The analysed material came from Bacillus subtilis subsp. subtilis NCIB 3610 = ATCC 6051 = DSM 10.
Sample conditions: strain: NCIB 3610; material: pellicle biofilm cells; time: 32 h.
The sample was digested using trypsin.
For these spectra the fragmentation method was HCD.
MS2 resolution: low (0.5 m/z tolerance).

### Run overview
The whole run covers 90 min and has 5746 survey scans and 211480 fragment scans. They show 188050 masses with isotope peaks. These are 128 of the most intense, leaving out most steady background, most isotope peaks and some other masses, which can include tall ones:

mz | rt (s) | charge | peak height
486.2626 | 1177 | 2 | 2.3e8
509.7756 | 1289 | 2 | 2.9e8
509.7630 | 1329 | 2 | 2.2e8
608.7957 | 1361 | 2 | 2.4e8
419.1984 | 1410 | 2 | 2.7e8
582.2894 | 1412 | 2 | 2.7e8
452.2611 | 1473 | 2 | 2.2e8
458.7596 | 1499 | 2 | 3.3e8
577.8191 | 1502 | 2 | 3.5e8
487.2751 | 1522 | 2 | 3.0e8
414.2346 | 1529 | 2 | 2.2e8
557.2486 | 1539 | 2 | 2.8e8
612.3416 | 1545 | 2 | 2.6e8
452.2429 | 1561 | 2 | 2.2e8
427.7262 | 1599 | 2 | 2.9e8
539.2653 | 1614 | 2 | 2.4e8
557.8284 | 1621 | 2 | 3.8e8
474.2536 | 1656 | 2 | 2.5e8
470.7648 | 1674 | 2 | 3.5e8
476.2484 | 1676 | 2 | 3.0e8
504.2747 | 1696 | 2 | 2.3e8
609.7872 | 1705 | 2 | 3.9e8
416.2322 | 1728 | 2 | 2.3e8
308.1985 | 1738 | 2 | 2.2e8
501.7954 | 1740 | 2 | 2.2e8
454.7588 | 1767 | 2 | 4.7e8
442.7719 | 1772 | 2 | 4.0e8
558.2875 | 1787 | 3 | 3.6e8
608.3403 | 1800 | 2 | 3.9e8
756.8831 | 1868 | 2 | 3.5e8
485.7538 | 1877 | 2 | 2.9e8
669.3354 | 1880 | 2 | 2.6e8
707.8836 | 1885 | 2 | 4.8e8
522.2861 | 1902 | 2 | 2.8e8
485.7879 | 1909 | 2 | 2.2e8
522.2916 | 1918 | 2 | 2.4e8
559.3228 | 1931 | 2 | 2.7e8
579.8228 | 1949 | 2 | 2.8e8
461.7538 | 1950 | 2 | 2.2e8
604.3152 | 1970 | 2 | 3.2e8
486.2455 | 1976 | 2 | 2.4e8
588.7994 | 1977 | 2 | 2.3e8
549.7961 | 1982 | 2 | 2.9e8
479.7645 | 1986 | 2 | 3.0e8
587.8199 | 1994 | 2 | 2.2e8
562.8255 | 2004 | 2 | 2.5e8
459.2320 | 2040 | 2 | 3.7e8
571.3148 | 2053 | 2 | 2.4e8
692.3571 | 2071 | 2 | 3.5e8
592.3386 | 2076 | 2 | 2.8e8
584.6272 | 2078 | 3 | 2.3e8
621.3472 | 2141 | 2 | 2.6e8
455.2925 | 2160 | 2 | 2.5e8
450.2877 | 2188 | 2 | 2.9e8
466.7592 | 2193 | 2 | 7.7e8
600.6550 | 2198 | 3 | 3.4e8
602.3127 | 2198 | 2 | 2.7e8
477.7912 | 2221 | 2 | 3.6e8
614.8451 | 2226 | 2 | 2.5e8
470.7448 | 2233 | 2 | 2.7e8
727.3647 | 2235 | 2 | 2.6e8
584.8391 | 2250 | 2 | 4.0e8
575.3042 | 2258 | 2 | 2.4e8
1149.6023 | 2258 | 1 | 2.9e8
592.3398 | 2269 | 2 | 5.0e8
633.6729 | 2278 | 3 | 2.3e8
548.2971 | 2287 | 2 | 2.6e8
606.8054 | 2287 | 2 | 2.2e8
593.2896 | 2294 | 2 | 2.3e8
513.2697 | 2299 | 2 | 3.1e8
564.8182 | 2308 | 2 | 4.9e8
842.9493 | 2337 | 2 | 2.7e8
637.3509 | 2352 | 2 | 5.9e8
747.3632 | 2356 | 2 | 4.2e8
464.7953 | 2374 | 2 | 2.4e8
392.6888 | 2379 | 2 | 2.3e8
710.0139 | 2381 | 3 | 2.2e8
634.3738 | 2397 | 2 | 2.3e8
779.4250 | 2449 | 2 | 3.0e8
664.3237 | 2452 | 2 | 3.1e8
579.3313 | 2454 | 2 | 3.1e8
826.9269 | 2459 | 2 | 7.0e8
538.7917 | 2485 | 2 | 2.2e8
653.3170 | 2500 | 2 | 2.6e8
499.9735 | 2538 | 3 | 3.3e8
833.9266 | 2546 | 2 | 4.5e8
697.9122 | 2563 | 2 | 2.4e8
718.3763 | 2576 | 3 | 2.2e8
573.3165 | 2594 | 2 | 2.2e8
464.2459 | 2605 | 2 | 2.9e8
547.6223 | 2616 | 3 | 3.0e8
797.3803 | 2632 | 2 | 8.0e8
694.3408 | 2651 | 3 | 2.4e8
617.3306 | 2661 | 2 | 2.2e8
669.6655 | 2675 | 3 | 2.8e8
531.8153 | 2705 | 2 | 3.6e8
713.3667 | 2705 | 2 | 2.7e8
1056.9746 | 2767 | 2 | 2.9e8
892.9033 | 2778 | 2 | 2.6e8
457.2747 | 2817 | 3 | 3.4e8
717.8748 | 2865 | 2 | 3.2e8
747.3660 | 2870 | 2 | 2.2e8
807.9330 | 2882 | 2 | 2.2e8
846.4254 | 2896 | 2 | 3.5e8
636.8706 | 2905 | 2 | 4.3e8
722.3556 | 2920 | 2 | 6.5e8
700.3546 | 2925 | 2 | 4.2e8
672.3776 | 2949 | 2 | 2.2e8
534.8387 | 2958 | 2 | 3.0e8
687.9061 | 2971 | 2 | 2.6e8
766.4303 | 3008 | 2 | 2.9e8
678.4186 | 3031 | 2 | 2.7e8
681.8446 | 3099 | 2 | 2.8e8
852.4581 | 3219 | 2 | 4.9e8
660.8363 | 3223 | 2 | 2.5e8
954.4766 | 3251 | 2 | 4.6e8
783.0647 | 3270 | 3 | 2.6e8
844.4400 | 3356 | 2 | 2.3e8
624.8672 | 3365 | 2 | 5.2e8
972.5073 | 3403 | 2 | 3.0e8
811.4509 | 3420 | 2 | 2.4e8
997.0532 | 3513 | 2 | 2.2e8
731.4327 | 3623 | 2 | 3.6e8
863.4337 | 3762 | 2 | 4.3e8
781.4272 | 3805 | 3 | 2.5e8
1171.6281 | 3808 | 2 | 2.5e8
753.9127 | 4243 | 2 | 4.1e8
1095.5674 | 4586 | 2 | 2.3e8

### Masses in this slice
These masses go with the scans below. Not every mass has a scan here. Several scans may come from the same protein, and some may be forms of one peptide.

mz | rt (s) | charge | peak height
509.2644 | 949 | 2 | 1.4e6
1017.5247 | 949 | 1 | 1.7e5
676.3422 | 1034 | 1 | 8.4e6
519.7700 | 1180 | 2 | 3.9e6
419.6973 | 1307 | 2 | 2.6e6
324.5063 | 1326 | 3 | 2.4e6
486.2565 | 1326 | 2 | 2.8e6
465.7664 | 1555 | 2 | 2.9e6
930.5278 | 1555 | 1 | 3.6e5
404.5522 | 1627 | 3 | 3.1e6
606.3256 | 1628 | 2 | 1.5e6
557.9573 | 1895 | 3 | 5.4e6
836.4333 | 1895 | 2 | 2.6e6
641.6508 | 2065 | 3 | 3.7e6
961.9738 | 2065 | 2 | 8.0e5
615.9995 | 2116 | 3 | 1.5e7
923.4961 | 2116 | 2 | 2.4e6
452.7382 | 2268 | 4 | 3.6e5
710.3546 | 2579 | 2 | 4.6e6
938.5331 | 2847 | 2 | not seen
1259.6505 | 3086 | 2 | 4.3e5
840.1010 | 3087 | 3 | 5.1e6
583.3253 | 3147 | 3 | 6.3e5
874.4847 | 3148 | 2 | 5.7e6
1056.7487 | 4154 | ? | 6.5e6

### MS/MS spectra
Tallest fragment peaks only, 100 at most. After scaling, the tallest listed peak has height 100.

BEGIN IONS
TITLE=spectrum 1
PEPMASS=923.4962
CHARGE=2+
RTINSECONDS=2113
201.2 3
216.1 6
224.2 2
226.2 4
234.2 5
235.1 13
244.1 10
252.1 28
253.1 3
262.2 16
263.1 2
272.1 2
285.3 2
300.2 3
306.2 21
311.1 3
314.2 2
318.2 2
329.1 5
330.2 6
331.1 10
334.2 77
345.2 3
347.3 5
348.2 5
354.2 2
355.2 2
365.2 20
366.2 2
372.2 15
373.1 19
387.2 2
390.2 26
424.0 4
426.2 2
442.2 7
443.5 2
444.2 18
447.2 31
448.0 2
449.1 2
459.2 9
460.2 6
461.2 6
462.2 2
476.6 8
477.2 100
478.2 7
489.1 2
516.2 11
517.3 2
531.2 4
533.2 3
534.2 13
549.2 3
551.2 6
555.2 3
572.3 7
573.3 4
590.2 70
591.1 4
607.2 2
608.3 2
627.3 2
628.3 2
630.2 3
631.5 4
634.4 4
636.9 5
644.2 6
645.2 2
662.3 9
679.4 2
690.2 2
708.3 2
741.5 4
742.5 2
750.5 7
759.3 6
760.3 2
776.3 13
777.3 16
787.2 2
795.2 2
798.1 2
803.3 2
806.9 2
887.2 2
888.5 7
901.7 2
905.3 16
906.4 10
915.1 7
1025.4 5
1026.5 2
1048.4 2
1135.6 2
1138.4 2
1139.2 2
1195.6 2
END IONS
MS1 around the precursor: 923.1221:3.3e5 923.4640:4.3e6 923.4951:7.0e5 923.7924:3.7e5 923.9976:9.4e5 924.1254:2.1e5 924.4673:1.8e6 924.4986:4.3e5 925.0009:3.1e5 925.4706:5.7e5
Assigned peaks: y6 at 631.5; y8 +EQ at 888.5; y9 +H at 1025.4; b2 +NH at 252.1; b3 +I at 365.2; b5 +LE at 607.2; y2-H2O at 216.1; y3-H2O at 329.1; y3-NH3 at 330.2; y4-NH3 at 444.2; b2-NH3 at 235.1; b5-NH3 at 590.2; b6-H2O at 690.2; b3 iso1 at 366.2; b5-NH3 iso1 at 591.1; y9 iso1 at 1026.5
Leading candidate: NHILETLHEQGINISK
ID confidence: 0.99
Close rivals: none
From: Probable butyrate kinase (buk, P54532)

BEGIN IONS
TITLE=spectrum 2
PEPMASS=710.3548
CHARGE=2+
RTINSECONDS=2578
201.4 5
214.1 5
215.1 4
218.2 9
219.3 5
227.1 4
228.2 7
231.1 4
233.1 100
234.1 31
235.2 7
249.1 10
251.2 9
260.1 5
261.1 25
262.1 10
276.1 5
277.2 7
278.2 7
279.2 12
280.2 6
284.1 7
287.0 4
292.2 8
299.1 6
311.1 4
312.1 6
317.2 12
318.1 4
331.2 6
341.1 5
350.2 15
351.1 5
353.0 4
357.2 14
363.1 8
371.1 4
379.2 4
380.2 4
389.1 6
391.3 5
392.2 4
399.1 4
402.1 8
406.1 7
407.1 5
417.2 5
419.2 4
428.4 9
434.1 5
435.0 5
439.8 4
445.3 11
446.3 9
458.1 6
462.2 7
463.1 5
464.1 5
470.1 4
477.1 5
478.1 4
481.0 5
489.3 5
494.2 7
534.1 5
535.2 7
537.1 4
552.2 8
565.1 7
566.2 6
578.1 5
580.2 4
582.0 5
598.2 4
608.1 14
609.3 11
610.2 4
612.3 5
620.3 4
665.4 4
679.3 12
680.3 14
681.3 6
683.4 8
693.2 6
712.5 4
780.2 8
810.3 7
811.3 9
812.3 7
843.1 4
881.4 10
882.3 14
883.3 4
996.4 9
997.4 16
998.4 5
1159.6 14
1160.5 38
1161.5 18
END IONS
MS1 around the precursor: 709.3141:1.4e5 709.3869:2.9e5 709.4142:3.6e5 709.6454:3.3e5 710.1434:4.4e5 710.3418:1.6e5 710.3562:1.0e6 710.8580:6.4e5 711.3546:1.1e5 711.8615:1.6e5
Assigned peaks: y2 +AK at 218.2; y3 +V at 317.2; y4 +Q at 445.3; y6 +AY at 679.3; y8 +AM at 881.4; y9 +D at 996.4; y10 +Y at 1159.6; b2 +FI at 261.1; a2 at 233.1
Leading candidate: FIYDAMAYQVAK
ID confidence: 0.99
Close rivals: none
From: Probable butyrate kinase (buk, P54532)

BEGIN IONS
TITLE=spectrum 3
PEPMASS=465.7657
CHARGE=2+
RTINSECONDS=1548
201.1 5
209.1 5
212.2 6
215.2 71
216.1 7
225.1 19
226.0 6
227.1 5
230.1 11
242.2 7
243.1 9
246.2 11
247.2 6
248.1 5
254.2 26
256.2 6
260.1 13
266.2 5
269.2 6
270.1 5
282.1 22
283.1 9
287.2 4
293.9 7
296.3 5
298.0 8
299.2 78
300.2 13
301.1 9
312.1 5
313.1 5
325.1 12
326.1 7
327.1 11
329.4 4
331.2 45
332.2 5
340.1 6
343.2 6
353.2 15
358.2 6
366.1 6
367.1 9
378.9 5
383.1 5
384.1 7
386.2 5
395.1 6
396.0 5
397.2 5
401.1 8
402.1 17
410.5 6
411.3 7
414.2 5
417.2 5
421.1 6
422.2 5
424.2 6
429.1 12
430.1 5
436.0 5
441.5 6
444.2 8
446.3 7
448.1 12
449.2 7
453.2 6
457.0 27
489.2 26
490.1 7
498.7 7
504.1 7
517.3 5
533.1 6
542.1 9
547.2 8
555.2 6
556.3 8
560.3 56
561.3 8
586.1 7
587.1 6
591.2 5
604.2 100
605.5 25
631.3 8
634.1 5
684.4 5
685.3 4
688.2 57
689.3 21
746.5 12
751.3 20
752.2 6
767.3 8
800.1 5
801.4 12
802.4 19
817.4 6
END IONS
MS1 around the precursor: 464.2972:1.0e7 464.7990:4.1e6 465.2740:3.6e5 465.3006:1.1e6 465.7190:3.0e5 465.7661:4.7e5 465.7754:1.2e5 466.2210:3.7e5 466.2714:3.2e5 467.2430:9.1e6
Assigned peaks: y2 +LK at 260.1; y3 +A at 331.2; y4 +A at 402.1; y5 +S at 489.2; y6 +A at 560.3; y7 +A at 631.3; y8 +G at 688.2; y9 +I at 801.4; b2 +EI at 243.1; y3-H2O at 313.1; b2-H2O at 225.1; b3-H2O at 282.1; b4-H2O at 353.2; b5-H2O at 424.2; a2 at 215.2; y5 iso1 at 490.1; y6 iso1 at 561.3; y8 iso1 at 689.3
Leading candidate: EIGAASAALK
ID confidence: 0.99
Close rivals: none
From: Probable butyrate kinase (buk, P54532)

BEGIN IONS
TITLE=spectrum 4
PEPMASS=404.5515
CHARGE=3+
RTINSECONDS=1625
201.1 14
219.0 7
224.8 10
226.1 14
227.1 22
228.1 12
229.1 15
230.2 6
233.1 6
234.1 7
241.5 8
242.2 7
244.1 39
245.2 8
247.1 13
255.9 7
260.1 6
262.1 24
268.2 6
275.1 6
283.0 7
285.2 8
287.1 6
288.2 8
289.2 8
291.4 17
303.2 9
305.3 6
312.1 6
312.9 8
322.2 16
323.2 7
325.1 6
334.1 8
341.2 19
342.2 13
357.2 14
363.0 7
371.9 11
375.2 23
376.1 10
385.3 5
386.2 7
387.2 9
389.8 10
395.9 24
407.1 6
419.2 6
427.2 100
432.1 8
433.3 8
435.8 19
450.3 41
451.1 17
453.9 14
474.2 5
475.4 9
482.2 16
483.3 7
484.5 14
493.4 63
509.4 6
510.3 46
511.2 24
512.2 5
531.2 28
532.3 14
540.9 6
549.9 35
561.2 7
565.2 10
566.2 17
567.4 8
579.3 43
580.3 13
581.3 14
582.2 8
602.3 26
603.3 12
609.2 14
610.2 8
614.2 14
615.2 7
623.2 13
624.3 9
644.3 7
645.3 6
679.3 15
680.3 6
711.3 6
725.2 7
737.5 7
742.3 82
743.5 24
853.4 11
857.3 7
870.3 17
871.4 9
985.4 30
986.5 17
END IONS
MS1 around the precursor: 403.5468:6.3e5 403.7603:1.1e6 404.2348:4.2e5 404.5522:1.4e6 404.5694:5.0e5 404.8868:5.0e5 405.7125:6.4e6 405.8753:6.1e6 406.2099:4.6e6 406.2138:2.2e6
Assigned peaks: y2 +RK at 303.2; y3 +F at 450.3; y4 +E at 579.3; y5 +Y at 742.3; y5^2+ at 371.9; y6^2+ +Q at 435.8; y7 +D at 985.4; y7^2+ at 493.4; y8^2+ +I at 549.9; b2 +II at 227.1; y2-H2O at 285.2; y4 iso1 at 580.3; y5 iso1 at 743.5; y7 iso1 at 986.5
Leading candidate: IIDQYEFRK
ID confidence: 0.99
Close rivals: none
From: Probable butyrate kinase (buk, P54532)

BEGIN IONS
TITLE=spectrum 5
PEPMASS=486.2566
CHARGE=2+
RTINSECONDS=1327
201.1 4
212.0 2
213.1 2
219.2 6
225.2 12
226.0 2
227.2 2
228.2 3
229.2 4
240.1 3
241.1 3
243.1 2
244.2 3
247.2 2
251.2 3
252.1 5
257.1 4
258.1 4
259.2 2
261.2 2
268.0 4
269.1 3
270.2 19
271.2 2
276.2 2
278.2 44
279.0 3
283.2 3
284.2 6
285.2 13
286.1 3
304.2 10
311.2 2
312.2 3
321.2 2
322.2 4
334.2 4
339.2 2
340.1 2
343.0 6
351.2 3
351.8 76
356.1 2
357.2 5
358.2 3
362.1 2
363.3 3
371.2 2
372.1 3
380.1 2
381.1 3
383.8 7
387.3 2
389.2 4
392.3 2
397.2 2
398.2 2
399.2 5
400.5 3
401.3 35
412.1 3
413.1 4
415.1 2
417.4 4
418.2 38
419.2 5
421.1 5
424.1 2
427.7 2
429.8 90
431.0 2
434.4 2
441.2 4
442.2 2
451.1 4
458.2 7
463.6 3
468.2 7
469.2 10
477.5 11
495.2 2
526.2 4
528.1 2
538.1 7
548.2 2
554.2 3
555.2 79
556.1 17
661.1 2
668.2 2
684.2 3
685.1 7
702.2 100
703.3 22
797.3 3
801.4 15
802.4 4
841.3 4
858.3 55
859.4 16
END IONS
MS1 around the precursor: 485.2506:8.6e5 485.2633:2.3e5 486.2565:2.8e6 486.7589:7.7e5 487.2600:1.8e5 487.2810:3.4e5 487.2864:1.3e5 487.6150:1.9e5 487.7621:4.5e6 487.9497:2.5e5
Assigned peaks: y2 +ER at 304.2; y3 +N at 418.2; y4 +H at 555.2; y4^2+ at 278.2; y5 +F at 702.2; y5^2+ at 351.8; y6 +V at 801.4; y6^2+ at 401.3; y7 +G at 858.3; y7^2+ at 429.8; b3 +IGV at 270.2; b7 at 797.3; b3-H2O at 252.1; precursor-H2O^2+ at 477.5; y3 iso1 at 419.2; y4 iso1 at 556.1; y5 iso1 at 703.3; y6 iso1 at 802.4; y7 iso1 at 859.4
Leading candidate: IGVFHNER
ID confidence: 0.99
Close rivals: none
From: Probable butyrate kinase (buk, P54532)

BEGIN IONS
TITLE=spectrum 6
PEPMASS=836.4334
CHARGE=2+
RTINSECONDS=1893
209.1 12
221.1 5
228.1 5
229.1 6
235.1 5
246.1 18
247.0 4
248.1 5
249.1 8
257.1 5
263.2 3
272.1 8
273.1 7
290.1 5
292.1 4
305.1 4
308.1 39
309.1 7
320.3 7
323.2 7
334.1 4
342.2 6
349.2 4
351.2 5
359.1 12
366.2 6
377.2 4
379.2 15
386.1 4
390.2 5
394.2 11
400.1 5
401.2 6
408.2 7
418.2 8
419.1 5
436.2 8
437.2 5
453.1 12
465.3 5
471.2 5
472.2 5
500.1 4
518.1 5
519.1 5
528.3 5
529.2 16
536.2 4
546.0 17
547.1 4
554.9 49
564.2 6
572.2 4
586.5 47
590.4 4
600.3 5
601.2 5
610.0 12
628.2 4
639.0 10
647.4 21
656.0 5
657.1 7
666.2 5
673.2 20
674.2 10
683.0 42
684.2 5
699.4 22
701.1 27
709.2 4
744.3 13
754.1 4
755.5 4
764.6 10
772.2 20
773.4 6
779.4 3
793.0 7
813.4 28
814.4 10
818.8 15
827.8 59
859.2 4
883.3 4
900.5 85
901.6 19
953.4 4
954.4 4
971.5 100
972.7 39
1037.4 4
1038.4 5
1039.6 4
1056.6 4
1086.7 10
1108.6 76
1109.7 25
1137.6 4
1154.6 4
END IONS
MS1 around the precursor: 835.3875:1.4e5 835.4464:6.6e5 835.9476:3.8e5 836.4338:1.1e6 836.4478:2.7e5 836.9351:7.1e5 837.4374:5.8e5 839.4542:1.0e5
Assigned peaks: y2 +AR at 246.1; y3 +I at 359.1; y4 +I at 472.2; y5 +G at 529.2; y6 +G at 586.5; y7 +L at 699.4; y8 +N at 813.4; y9 +S at 900.5; y10 +A at 971.5; y11 +H at 1108.6; y11^2+ at 554.9; y13^2+ +GQ at 647.4; y14^2+ +A at 683.0; y15^2+ +Y at 764.6; b3 +SGY at 308.1; b4 +A at 379.2; b5 +G at 436.2; b6 +Q at 564.2; b7 +H at 701.1; b8 +A at 772.2; b9 +S at 859.2; b11 +NL at 1086.7; y2-H2O at 228.1; y2-NH3 at 229.1; y3-NH3 at 342.2; y10-H2O at 953.4; y12-H2O^2+ at 610.0; b3-H2O at 290.1; b5-H2O at 418.2; a4 at 351.2; a5 at 408.2; a6 at 536.2; a7 at 673.2; a8 at 744.3; b6-H2O or y11-H2O^2+ at 546.0; precursor-H2O^2+ at 827.8; b8 iso1 at 773.4; y8 iso1 at 814.4; y9 iso1 at 901.6; y11 iso1 at 1109.7
Leading candidate: SGYAGQHASNLGGIIAR
ID confidence: 0.99
Close rivals: none
From: Probable butyrate kinase (buk, P54532)

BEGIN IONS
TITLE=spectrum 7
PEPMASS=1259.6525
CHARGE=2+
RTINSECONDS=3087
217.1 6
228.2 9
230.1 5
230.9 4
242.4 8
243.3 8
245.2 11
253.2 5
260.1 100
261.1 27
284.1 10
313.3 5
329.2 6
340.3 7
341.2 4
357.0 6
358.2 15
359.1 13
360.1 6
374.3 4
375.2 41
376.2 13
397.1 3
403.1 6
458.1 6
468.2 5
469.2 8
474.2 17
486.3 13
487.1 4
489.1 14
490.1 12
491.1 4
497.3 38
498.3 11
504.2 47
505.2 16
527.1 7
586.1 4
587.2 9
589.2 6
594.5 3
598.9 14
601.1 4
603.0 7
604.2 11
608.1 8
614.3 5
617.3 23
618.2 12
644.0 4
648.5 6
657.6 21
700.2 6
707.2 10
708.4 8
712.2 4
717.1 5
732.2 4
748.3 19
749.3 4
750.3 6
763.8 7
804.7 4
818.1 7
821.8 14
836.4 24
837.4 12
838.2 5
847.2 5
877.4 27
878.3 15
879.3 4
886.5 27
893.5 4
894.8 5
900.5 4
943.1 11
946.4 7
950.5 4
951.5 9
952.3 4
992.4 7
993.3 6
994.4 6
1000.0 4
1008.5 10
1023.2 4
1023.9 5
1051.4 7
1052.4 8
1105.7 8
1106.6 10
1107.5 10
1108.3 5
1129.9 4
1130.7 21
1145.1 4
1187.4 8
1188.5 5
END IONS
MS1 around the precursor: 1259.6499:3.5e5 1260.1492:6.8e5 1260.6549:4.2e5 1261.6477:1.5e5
Assigned peaks: y2 +LK at 260.1; y3 +D at 375.2; y4 +E at 504.2; y5 +I at 617.3; y6 +M at 748.3; y7 +E at 877.4; y8 +D at 992.4; b4 at 341.2; b5 +R at 497.3; b8 +PIE at 836.4; b9 +G at 893.5; b10 +G at 950.5; b18^2+ at 951.5; y3-NH3 at 358.2; y4-H2O at 486.3; a5 at 469.2; y3 iso1 at 376.2; b5 iso1 at 498.3; y4 iso1 at 505.2; y5 iso1 at 618.2; y6 iso1 at 749.3; b8 iso1 at 837.4; y7 iso1 at 878.3
Leading candidate: GGLLRPIEGGTYVVNDEMIEDLK
ID confidence: 0.99
Close rivals: none
From: Probable butyrate kinase (buk, P54532)

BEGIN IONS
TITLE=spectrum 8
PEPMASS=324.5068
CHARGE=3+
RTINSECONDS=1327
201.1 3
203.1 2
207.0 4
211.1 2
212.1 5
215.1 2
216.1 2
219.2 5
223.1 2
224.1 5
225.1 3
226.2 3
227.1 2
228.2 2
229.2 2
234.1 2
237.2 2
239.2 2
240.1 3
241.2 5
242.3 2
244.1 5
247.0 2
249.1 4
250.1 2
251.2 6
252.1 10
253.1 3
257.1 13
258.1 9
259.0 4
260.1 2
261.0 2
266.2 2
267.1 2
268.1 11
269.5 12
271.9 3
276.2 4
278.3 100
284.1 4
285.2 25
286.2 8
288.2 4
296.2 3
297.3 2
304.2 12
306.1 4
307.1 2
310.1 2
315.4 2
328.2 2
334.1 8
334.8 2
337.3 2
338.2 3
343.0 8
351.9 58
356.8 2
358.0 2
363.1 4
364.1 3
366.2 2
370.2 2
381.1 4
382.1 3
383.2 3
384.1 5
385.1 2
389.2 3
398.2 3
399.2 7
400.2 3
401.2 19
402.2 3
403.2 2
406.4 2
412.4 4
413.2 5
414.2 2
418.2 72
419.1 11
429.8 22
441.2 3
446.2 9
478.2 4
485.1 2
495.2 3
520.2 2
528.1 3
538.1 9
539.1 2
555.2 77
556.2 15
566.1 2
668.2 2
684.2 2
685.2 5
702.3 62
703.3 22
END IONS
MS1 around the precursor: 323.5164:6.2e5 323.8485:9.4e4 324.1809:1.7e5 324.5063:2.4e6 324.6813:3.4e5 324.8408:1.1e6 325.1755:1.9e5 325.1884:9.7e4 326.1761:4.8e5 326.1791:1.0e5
Same neutral mass as scan 5, at another charge and at about the same time. Recurring here: that scan's y2, y3, y4, y4^2+, y5, y5^2+ and y7^2+.
Assigned peaks: y2 +ER at 304.2; y3 +N at 418.2; y4 +H at 555.2; y4^2+ at 278.3; y5 +F at 702.3; y5^2+ at 351.9; y6^3+ +V at 268.1; y7^2+ +G at 429.8; b3-H2O at 252.1; y6^2+ or y3-NH3 at 401.2; y3 iso1 at 419.1; y4 iso1 at 556.2; y5 iso1 at 703.3
Leading candidate: IGVFHNER
ID confidence: 0.99
Close rivals: none
From: Probable butyrate kinase (buk, P54532)

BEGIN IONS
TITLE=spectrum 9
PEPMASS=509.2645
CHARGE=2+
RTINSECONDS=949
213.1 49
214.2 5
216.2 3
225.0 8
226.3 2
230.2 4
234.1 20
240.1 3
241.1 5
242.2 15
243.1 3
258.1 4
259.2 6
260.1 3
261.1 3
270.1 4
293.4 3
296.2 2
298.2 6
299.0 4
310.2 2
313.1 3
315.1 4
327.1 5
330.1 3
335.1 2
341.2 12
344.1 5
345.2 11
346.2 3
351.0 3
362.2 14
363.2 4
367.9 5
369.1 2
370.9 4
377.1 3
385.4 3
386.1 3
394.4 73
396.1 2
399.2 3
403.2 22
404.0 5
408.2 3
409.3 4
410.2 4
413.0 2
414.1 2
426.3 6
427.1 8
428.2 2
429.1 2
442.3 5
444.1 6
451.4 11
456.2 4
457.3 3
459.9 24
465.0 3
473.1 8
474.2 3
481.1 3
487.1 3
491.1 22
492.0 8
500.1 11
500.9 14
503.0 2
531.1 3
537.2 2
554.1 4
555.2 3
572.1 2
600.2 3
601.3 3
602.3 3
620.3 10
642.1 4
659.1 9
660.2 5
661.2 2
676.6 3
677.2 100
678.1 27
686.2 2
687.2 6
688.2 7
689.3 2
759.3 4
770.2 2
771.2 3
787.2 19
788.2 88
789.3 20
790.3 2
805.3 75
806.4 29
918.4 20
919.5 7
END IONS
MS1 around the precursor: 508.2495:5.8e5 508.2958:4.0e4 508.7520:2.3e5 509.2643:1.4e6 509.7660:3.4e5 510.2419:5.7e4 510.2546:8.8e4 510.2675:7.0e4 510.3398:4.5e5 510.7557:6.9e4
Assigned peaks: y2 +SK at 234.1; y3 +Q at 362.2; y4 +E at 491.1; y5 +E at 620.3; y6 +G at 677.2; y7 +Q at 805.3; y7^2+ at 403.2; y8 +L at 918.4; y8^2+ at 459.9; b2 +VL at 213.1; b3 +Q at 341.2; y3-NH3 at 345.2; a3 at 313.1; precursor-H2O^2+ at 500.1; y3 iso1 at 363.2; y4 iso1 at 492.0; y6 iso1 at 678.1; y7 iso1 at 806.4; y8 iso1 at 919.5
Leading candidate: VLQGEEQSK
ID confidence: 0.99
Close rivals: none
From: Probable butyrate kinase (buk, P54532)

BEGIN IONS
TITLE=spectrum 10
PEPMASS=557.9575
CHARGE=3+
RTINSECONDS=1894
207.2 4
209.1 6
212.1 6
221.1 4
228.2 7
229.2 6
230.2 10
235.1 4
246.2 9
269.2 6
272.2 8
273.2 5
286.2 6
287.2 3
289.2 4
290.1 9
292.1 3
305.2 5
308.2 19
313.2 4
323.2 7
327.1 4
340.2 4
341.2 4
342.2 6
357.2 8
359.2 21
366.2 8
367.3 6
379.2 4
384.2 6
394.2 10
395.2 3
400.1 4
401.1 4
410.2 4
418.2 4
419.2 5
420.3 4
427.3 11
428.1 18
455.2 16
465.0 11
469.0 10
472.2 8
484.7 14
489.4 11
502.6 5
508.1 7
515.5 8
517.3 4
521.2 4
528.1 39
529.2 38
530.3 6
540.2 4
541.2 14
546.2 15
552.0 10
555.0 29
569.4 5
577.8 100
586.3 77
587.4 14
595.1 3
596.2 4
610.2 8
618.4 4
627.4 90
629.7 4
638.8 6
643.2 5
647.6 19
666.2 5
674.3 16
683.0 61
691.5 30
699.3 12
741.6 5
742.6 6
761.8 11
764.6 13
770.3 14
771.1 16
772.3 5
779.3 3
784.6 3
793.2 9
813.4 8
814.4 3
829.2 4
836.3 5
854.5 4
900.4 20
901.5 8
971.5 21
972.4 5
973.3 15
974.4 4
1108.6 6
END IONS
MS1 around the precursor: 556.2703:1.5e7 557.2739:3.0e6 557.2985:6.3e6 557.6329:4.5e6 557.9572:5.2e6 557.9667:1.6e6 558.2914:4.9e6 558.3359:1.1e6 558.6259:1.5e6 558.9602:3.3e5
The same neutral mass as scan 6, at another charge and at about the same time. Recurring here: scan 6's y8, y9, y10, y11, y11^2+, y13^2+, y14^2+ and y15^2+.
Assigned peaks: y2 +AR at 246.2; y3 +I at 359.2; y4 +I at 472.2; y5 +G at 529.2; y6 +G at 586.3; y7 +L at 699.3; y8 +N at 813.4; y9 +S at 900.4; y10 +A at 971.5; y11 +H at 1108.6; y11^2+ at 555.0; y13^2+ +GQ at 647.6; y14^2+ +A at 683.0; y15^2+ +Y at 764.6; y16^2+ +G at 793.2; b3 +SGY at 308.2; b4 +A at 379.2; b10 at 973.3; y4-NH3 at 455.2; b3-H2O at 290.1; precursor-H2O^3+ at 552.0; y5 iso1 at 530.3; y6 iso1 at 587.4; y8 iso1 at 814.4; y9 iso1 at 901.5; y10 iso1 at 972.4; b10 iso1 at 974.4
Leading candidate: SGYAGQHASNLGGIIAR
ID confidence: 0.99
Close rivals: none
From: Probable butyrate kinase (buk, P54532)

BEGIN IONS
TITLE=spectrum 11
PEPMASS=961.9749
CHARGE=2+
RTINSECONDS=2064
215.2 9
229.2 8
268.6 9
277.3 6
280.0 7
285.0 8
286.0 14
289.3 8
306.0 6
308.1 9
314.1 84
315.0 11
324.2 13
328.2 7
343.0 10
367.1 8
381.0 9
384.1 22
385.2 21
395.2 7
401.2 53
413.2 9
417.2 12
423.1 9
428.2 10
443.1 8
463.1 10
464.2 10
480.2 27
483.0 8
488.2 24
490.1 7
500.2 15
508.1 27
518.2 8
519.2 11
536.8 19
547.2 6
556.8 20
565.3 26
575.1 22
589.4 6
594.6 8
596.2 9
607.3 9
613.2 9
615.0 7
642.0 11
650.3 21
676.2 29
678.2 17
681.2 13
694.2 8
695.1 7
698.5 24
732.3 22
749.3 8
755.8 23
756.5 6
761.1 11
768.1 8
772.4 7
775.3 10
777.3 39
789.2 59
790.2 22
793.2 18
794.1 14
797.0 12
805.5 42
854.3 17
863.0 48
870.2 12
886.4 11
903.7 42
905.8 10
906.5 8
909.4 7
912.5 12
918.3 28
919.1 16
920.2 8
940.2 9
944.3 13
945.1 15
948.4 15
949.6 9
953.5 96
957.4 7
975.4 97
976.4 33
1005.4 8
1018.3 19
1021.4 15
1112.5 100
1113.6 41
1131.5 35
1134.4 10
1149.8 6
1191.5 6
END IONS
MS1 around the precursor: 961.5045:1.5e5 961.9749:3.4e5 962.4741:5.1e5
Assigned peaks: y3 +PER at 401.2; y4 +S at 488.2; y6 +PF at 732.3; y7 +G at 789.2; y8 +E at 918.3; y9 +G at 975.4; y10 +H at 1112.5; y10^2+ at 556.8; y14^2+ at 755.8; y15^2+ +V at 805.5; y16^2+ +D at 863.0; y17^2+ +V at 912.5; b3 +VVD at 314.1; b4 +V at 413.2; b9 at 948.4; b10 +G at 1005.4; b12 +EG at 1191.5; y7-NH3 at 772.4; y9-H2O at 957.4; b4-H2O at 395.2; a3 or y2-H2O at 286.0; y7 iso1 at 790.2; y8 iso1 at 919.1; b9 iso1 at 949.6; y9 iso1 at 976.4; y10 iso1 at 1113.6
Leading candidate: VVDVNNGLHGEGPFSPER
ID confidence: 0.99
Close rivals: none
From: Probable butyrate kinase (buk, P54532)

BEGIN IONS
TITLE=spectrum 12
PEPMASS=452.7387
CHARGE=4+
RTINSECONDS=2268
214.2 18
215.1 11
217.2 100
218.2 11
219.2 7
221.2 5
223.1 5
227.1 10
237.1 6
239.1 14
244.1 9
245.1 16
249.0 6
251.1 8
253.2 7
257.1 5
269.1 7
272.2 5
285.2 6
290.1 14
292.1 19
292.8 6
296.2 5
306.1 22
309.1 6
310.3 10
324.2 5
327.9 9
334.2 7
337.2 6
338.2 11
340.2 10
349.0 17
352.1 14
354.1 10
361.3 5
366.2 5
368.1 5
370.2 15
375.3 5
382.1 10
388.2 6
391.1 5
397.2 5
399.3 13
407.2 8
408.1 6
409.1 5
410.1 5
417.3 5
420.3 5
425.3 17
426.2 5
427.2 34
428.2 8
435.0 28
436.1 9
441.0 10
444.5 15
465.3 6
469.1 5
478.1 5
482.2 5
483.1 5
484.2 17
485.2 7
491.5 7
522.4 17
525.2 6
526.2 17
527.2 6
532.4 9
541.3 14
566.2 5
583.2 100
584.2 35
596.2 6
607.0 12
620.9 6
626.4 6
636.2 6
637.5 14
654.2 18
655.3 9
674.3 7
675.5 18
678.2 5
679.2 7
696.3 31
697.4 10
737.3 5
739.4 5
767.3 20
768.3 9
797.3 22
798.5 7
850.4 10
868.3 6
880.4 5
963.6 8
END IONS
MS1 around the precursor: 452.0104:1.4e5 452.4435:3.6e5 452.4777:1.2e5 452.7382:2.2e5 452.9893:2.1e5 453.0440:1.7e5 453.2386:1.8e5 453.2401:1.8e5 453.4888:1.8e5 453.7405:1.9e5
Assigned peaks: y2 +DR at 290.1; y3 +H at 427.2; y3^2+ at 214.2; y4 +V at 526.2; y5 +G at 583.2; y5^2+ at 292.1; y6 +I at 696.3; y7 +T at 797.3; y11^2+ at 541.3; y12^2+ +M at 607.0; y13^2+ +H at 675.5; b2 +MI at 245.1; b5 +ITH at 596.2; y5-NH3 at 566.2; b9-H2O at 880.4; a2 at 217.2; y9^2+ or y14^3+ at 484.2; y3 iso1 at 428.2; y4 iso1 at 527.2; y5 iso1 at 584.2; y6 iso1 at 697.4
Leading candidate: MIITHMGGGITIGVHDR
ID confidence: 0.99
Close rivals: none
From: Probable butyrate kinase (buk, P54532)

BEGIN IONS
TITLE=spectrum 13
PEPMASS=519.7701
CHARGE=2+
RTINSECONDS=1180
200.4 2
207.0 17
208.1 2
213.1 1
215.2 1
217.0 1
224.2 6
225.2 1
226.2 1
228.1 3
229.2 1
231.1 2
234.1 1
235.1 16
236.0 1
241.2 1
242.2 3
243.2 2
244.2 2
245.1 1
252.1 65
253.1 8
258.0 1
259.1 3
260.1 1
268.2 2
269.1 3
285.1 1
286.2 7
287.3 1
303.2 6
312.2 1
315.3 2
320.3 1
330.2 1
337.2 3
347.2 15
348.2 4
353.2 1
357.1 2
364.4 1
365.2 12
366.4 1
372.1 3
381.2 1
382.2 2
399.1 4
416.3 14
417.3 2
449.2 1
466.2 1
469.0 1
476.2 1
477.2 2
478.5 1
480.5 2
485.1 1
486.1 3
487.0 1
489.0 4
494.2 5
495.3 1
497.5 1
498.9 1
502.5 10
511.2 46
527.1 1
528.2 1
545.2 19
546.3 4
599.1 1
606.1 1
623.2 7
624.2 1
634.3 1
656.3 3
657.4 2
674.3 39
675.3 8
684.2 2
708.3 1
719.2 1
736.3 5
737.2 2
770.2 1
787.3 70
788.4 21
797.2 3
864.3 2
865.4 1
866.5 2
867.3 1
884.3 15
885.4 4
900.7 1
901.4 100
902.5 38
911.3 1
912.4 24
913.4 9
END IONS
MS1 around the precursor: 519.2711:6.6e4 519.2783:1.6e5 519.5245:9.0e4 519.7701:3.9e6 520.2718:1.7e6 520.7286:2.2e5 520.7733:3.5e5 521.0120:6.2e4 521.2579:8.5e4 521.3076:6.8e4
Assigned peaks: y2 +QR at 303.2; y3 +L at 416.3; y4 +E at 545.2; y5 +E at 674.3; y6 +I at 787.3; y7 +N at 901.4; b2 +HN at 252.1; b3 +I at 365.2; b4 +E at 494.2; b5 +E at 623.2; b6 +L at 736.3; y3-NH3 at 399.1; y5-H2O at 656.3; y7-NH3 at 884.3; b2-NH3 at 235.1; b3-H2O at 347.2; b4-NH3 at 477.2; a2 at 224.2; a3 at 337.2; b3 iso1 at 366.4; y3 iso1 at 417.3; b4 iso1 at 495.3; y4 iso1 at 546.3; b5 iso1 at 624.2; y5 iso1 at 675.3; b6 iso1 at 737.2; y6 iso1 at 788.4; y7-NH3 iso1 at 885.4; y7 iso1 at 902.5
Leading candidate: HNIEELQR
ID confidence: 0.99
Close rivals: none
From: Probable butyrate kinase (buk, P54532)

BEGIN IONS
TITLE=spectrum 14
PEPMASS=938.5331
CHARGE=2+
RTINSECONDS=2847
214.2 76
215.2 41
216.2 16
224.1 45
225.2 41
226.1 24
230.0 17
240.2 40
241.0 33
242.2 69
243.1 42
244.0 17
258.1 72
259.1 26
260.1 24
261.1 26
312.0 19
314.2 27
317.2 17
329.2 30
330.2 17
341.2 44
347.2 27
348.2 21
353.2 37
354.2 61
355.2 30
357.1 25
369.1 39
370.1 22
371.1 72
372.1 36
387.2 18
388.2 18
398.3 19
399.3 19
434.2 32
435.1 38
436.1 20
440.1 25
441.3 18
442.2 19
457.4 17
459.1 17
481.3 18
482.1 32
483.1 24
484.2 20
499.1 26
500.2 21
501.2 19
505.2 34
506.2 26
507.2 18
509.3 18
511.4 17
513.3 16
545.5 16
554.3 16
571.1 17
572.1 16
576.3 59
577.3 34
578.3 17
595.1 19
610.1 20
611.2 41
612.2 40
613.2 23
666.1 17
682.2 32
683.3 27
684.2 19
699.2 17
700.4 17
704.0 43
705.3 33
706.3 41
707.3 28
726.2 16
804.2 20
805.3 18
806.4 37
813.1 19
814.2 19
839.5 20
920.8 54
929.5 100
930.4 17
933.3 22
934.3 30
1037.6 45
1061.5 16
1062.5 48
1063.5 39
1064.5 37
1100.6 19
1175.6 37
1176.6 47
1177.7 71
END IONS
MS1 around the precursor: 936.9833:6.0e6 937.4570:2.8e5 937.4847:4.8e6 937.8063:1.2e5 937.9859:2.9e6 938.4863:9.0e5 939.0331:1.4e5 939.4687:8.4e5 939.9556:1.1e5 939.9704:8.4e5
Assigned peaks: y3 +AVK at 317.2; y10 at 1037.6; b2 +KL at 242.2; b3 +V at 341.2; b4 +G at 398.3; b9 at 839.5; b2-H2O at 224.1; b5-H2O at 481.3; a2 at 214.2; precursor-H2O^2+ at 929.5
Leading candidate: KLVGTGGLLGYLGTNDAVK
ID confidence: 0.99
Close rivals: none
From: Probable butyrate kinase (buk, P54532)

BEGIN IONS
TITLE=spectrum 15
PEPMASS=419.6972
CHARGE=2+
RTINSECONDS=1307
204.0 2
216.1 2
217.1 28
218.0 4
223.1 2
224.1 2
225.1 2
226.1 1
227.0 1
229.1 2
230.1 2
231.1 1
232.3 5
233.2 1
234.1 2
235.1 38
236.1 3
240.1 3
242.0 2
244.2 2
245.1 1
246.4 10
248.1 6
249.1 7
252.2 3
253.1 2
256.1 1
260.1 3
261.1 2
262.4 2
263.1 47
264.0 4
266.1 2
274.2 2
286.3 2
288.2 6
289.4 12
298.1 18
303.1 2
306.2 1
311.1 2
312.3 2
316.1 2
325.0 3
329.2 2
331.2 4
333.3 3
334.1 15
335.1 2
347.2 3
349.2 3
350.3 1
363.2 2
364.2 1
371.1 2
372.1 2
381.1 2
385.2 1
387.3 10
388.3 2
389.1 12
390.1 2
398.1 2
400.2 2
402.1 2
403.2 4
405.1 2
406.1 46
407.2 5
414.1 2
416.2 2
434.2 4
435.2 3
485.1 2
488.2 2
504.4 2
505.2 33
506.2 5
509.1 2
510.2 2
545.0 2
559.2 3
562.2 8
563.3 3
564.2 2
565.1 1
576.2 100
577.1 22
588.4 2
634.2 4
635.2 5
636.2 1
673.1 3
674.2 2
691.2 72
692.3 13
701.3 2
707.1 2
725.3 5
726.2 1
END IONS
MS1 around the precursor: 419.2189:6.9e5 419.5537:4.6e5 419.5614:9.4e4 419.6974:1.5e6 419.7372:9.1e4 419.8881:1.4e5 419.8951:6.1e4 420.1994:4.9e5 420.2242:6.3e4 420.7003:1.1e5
Assigned peaks: y3 +C[Carbamidomethyl]AR at 406.1; y4 +V at 505.2; y5 +A at 576.2; y6 +D at 691.2; b2 +FD at 263.1; b3 +A at 334.1; y2-NH3 at 229.1; y3-NH3 at 389.1; y4-NH3 at 488.2; y5-NH3 at 559.2; b3-H2O at 316.1; a2 at 235.1; y3-NH3 iso1 at 390.1; y3 iso1 at 407.2; y4 iso1 at 506.2; y5 iso1 at 577.1; y6 iso1 at 692.3
Leading candidate: FDAVC[Carbamidomethyl]AR
ID confidence: 0.95
Close rivals: none
From: Probable butyrate kinase (buk, P54532)

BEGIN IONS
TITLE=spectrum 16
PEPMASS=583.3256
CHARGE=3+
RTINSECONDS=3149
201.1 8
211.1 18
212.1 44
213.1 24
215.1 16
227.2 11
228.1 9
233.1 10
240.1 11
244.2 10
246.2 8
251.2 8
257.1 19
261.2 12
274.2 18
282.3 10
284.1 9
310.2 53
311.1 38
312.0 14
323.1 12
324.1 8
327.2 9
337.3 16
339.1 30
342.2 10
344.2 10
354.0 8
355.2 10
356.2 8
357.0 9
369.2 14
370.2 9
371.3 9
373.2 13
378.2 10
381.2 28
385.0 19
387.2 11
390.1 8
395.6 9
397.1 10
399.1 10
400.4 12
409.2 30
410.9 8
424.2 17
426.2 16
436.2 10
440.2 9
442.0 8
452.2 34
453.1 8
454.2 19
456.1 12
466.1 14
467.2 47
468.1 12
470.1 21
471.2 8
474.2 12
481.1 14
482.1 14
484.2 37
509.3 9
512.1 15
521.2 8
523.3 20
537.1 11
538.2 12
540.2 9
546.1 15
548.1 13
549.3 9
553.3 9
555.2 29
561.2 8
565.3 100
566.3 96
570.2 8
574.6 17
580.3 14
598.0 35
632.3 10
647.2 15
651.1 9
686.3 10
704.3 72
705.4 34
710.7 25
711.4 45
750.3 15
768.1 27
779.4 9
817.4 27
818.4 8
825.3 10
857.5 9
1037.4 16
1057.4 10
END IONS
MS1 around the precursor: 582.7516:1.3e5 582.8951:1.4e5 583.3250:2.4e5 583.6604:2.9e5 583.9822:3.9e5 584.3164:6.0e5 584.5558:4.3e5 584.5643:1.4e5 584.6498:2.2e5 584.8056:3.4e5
Assigned peaks: y2 +VK at 246.2; y6 at 647.2; y7 +G at 704.3; y8 +L at 817.4; y8^2+ at 409.2; y10 +GY at 1037.4; y12^2+ +LL at 632.3; b8 at 711.4; b6-H2O at 467.2; b6-H2O iso1 at 468.1; y7 iso1 at 705.4; y8 iso1 at 818.4
Leading candidate: LVGTGGLLGYLGTNDAVK
ID confidence: 0.99
Close rivals: none
From: Probable butyrate kinase (buk, P54532)

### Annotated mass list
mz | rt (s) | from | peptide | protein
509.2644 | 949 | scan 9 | VLQGEEQSK | buk
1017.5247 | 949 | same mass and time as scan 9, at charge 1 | VLQGEEQSK | buk
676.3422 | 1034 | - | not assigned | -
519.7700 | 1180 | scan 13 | HNIEELQR | buk
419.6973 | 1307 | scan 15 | FDAVC[Carbamidomethyl]AR | buk
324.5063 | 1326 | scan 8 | IGVFHNER | buk
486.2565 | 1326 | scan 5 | IGVFHNER | buk
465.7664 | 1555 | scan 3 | EIGAASAALK | buk
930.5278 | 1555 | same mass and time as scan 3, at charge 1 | EIGAASAALK | buk
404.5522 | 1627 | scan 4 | IIDQYEFRK | buk
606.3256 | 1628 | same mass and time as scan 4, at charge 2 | IIDQYEFRK | buk
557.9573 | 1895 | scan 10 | SGYAGQHASNLGGIIAR | buk
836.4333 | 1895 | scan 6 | SGYAGQHASNLGGIIAR | buk
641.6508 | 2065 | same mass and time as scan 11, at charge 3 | VVDVNNGLHGEGPFSPER | buk
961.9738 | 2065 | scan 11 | VVDVNNGLHGEGPFSPER | buk
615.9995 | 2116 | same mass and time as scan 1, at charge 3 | NHILETLHEQGINISK | buk
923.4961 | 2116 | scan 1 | NHILETLHEQGINISK | buk
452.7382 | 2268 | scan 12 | MIITHMGGGITIGVHDR | buk
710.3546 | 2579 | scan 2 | FIYDAMAYQVAK | buk
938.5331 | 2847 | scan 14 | KLVGTGGLLGYLGTNDAVK | buk
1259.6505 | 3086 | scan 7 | GGLLRPIEGGTYVVNDEMIEDLK | buk
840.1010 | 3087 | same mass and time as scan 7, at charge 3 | GGLLRPIEGGTYVVNDEMIEDLK | buk
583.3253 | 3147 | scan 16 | LVGTGGLLGYLGTNDAVK | buk
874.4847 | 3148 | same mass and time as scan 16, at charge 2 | LVGTGGLLGYLGTNDAVK | buk
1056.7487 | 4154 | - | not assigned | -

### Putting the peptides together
- Scans 1, 2, 3, 4, 5, 6, 7, 8, 9, 10, 11, 12, 13, 14, 15 and 16: 14 peptides of Probable butyrate kinase (buk, P54532). These scans cover residues 22-29, 38-45, 49-120, 184-200, 203-220, 246-264, 278-299 and 350-358 of its 363 residues.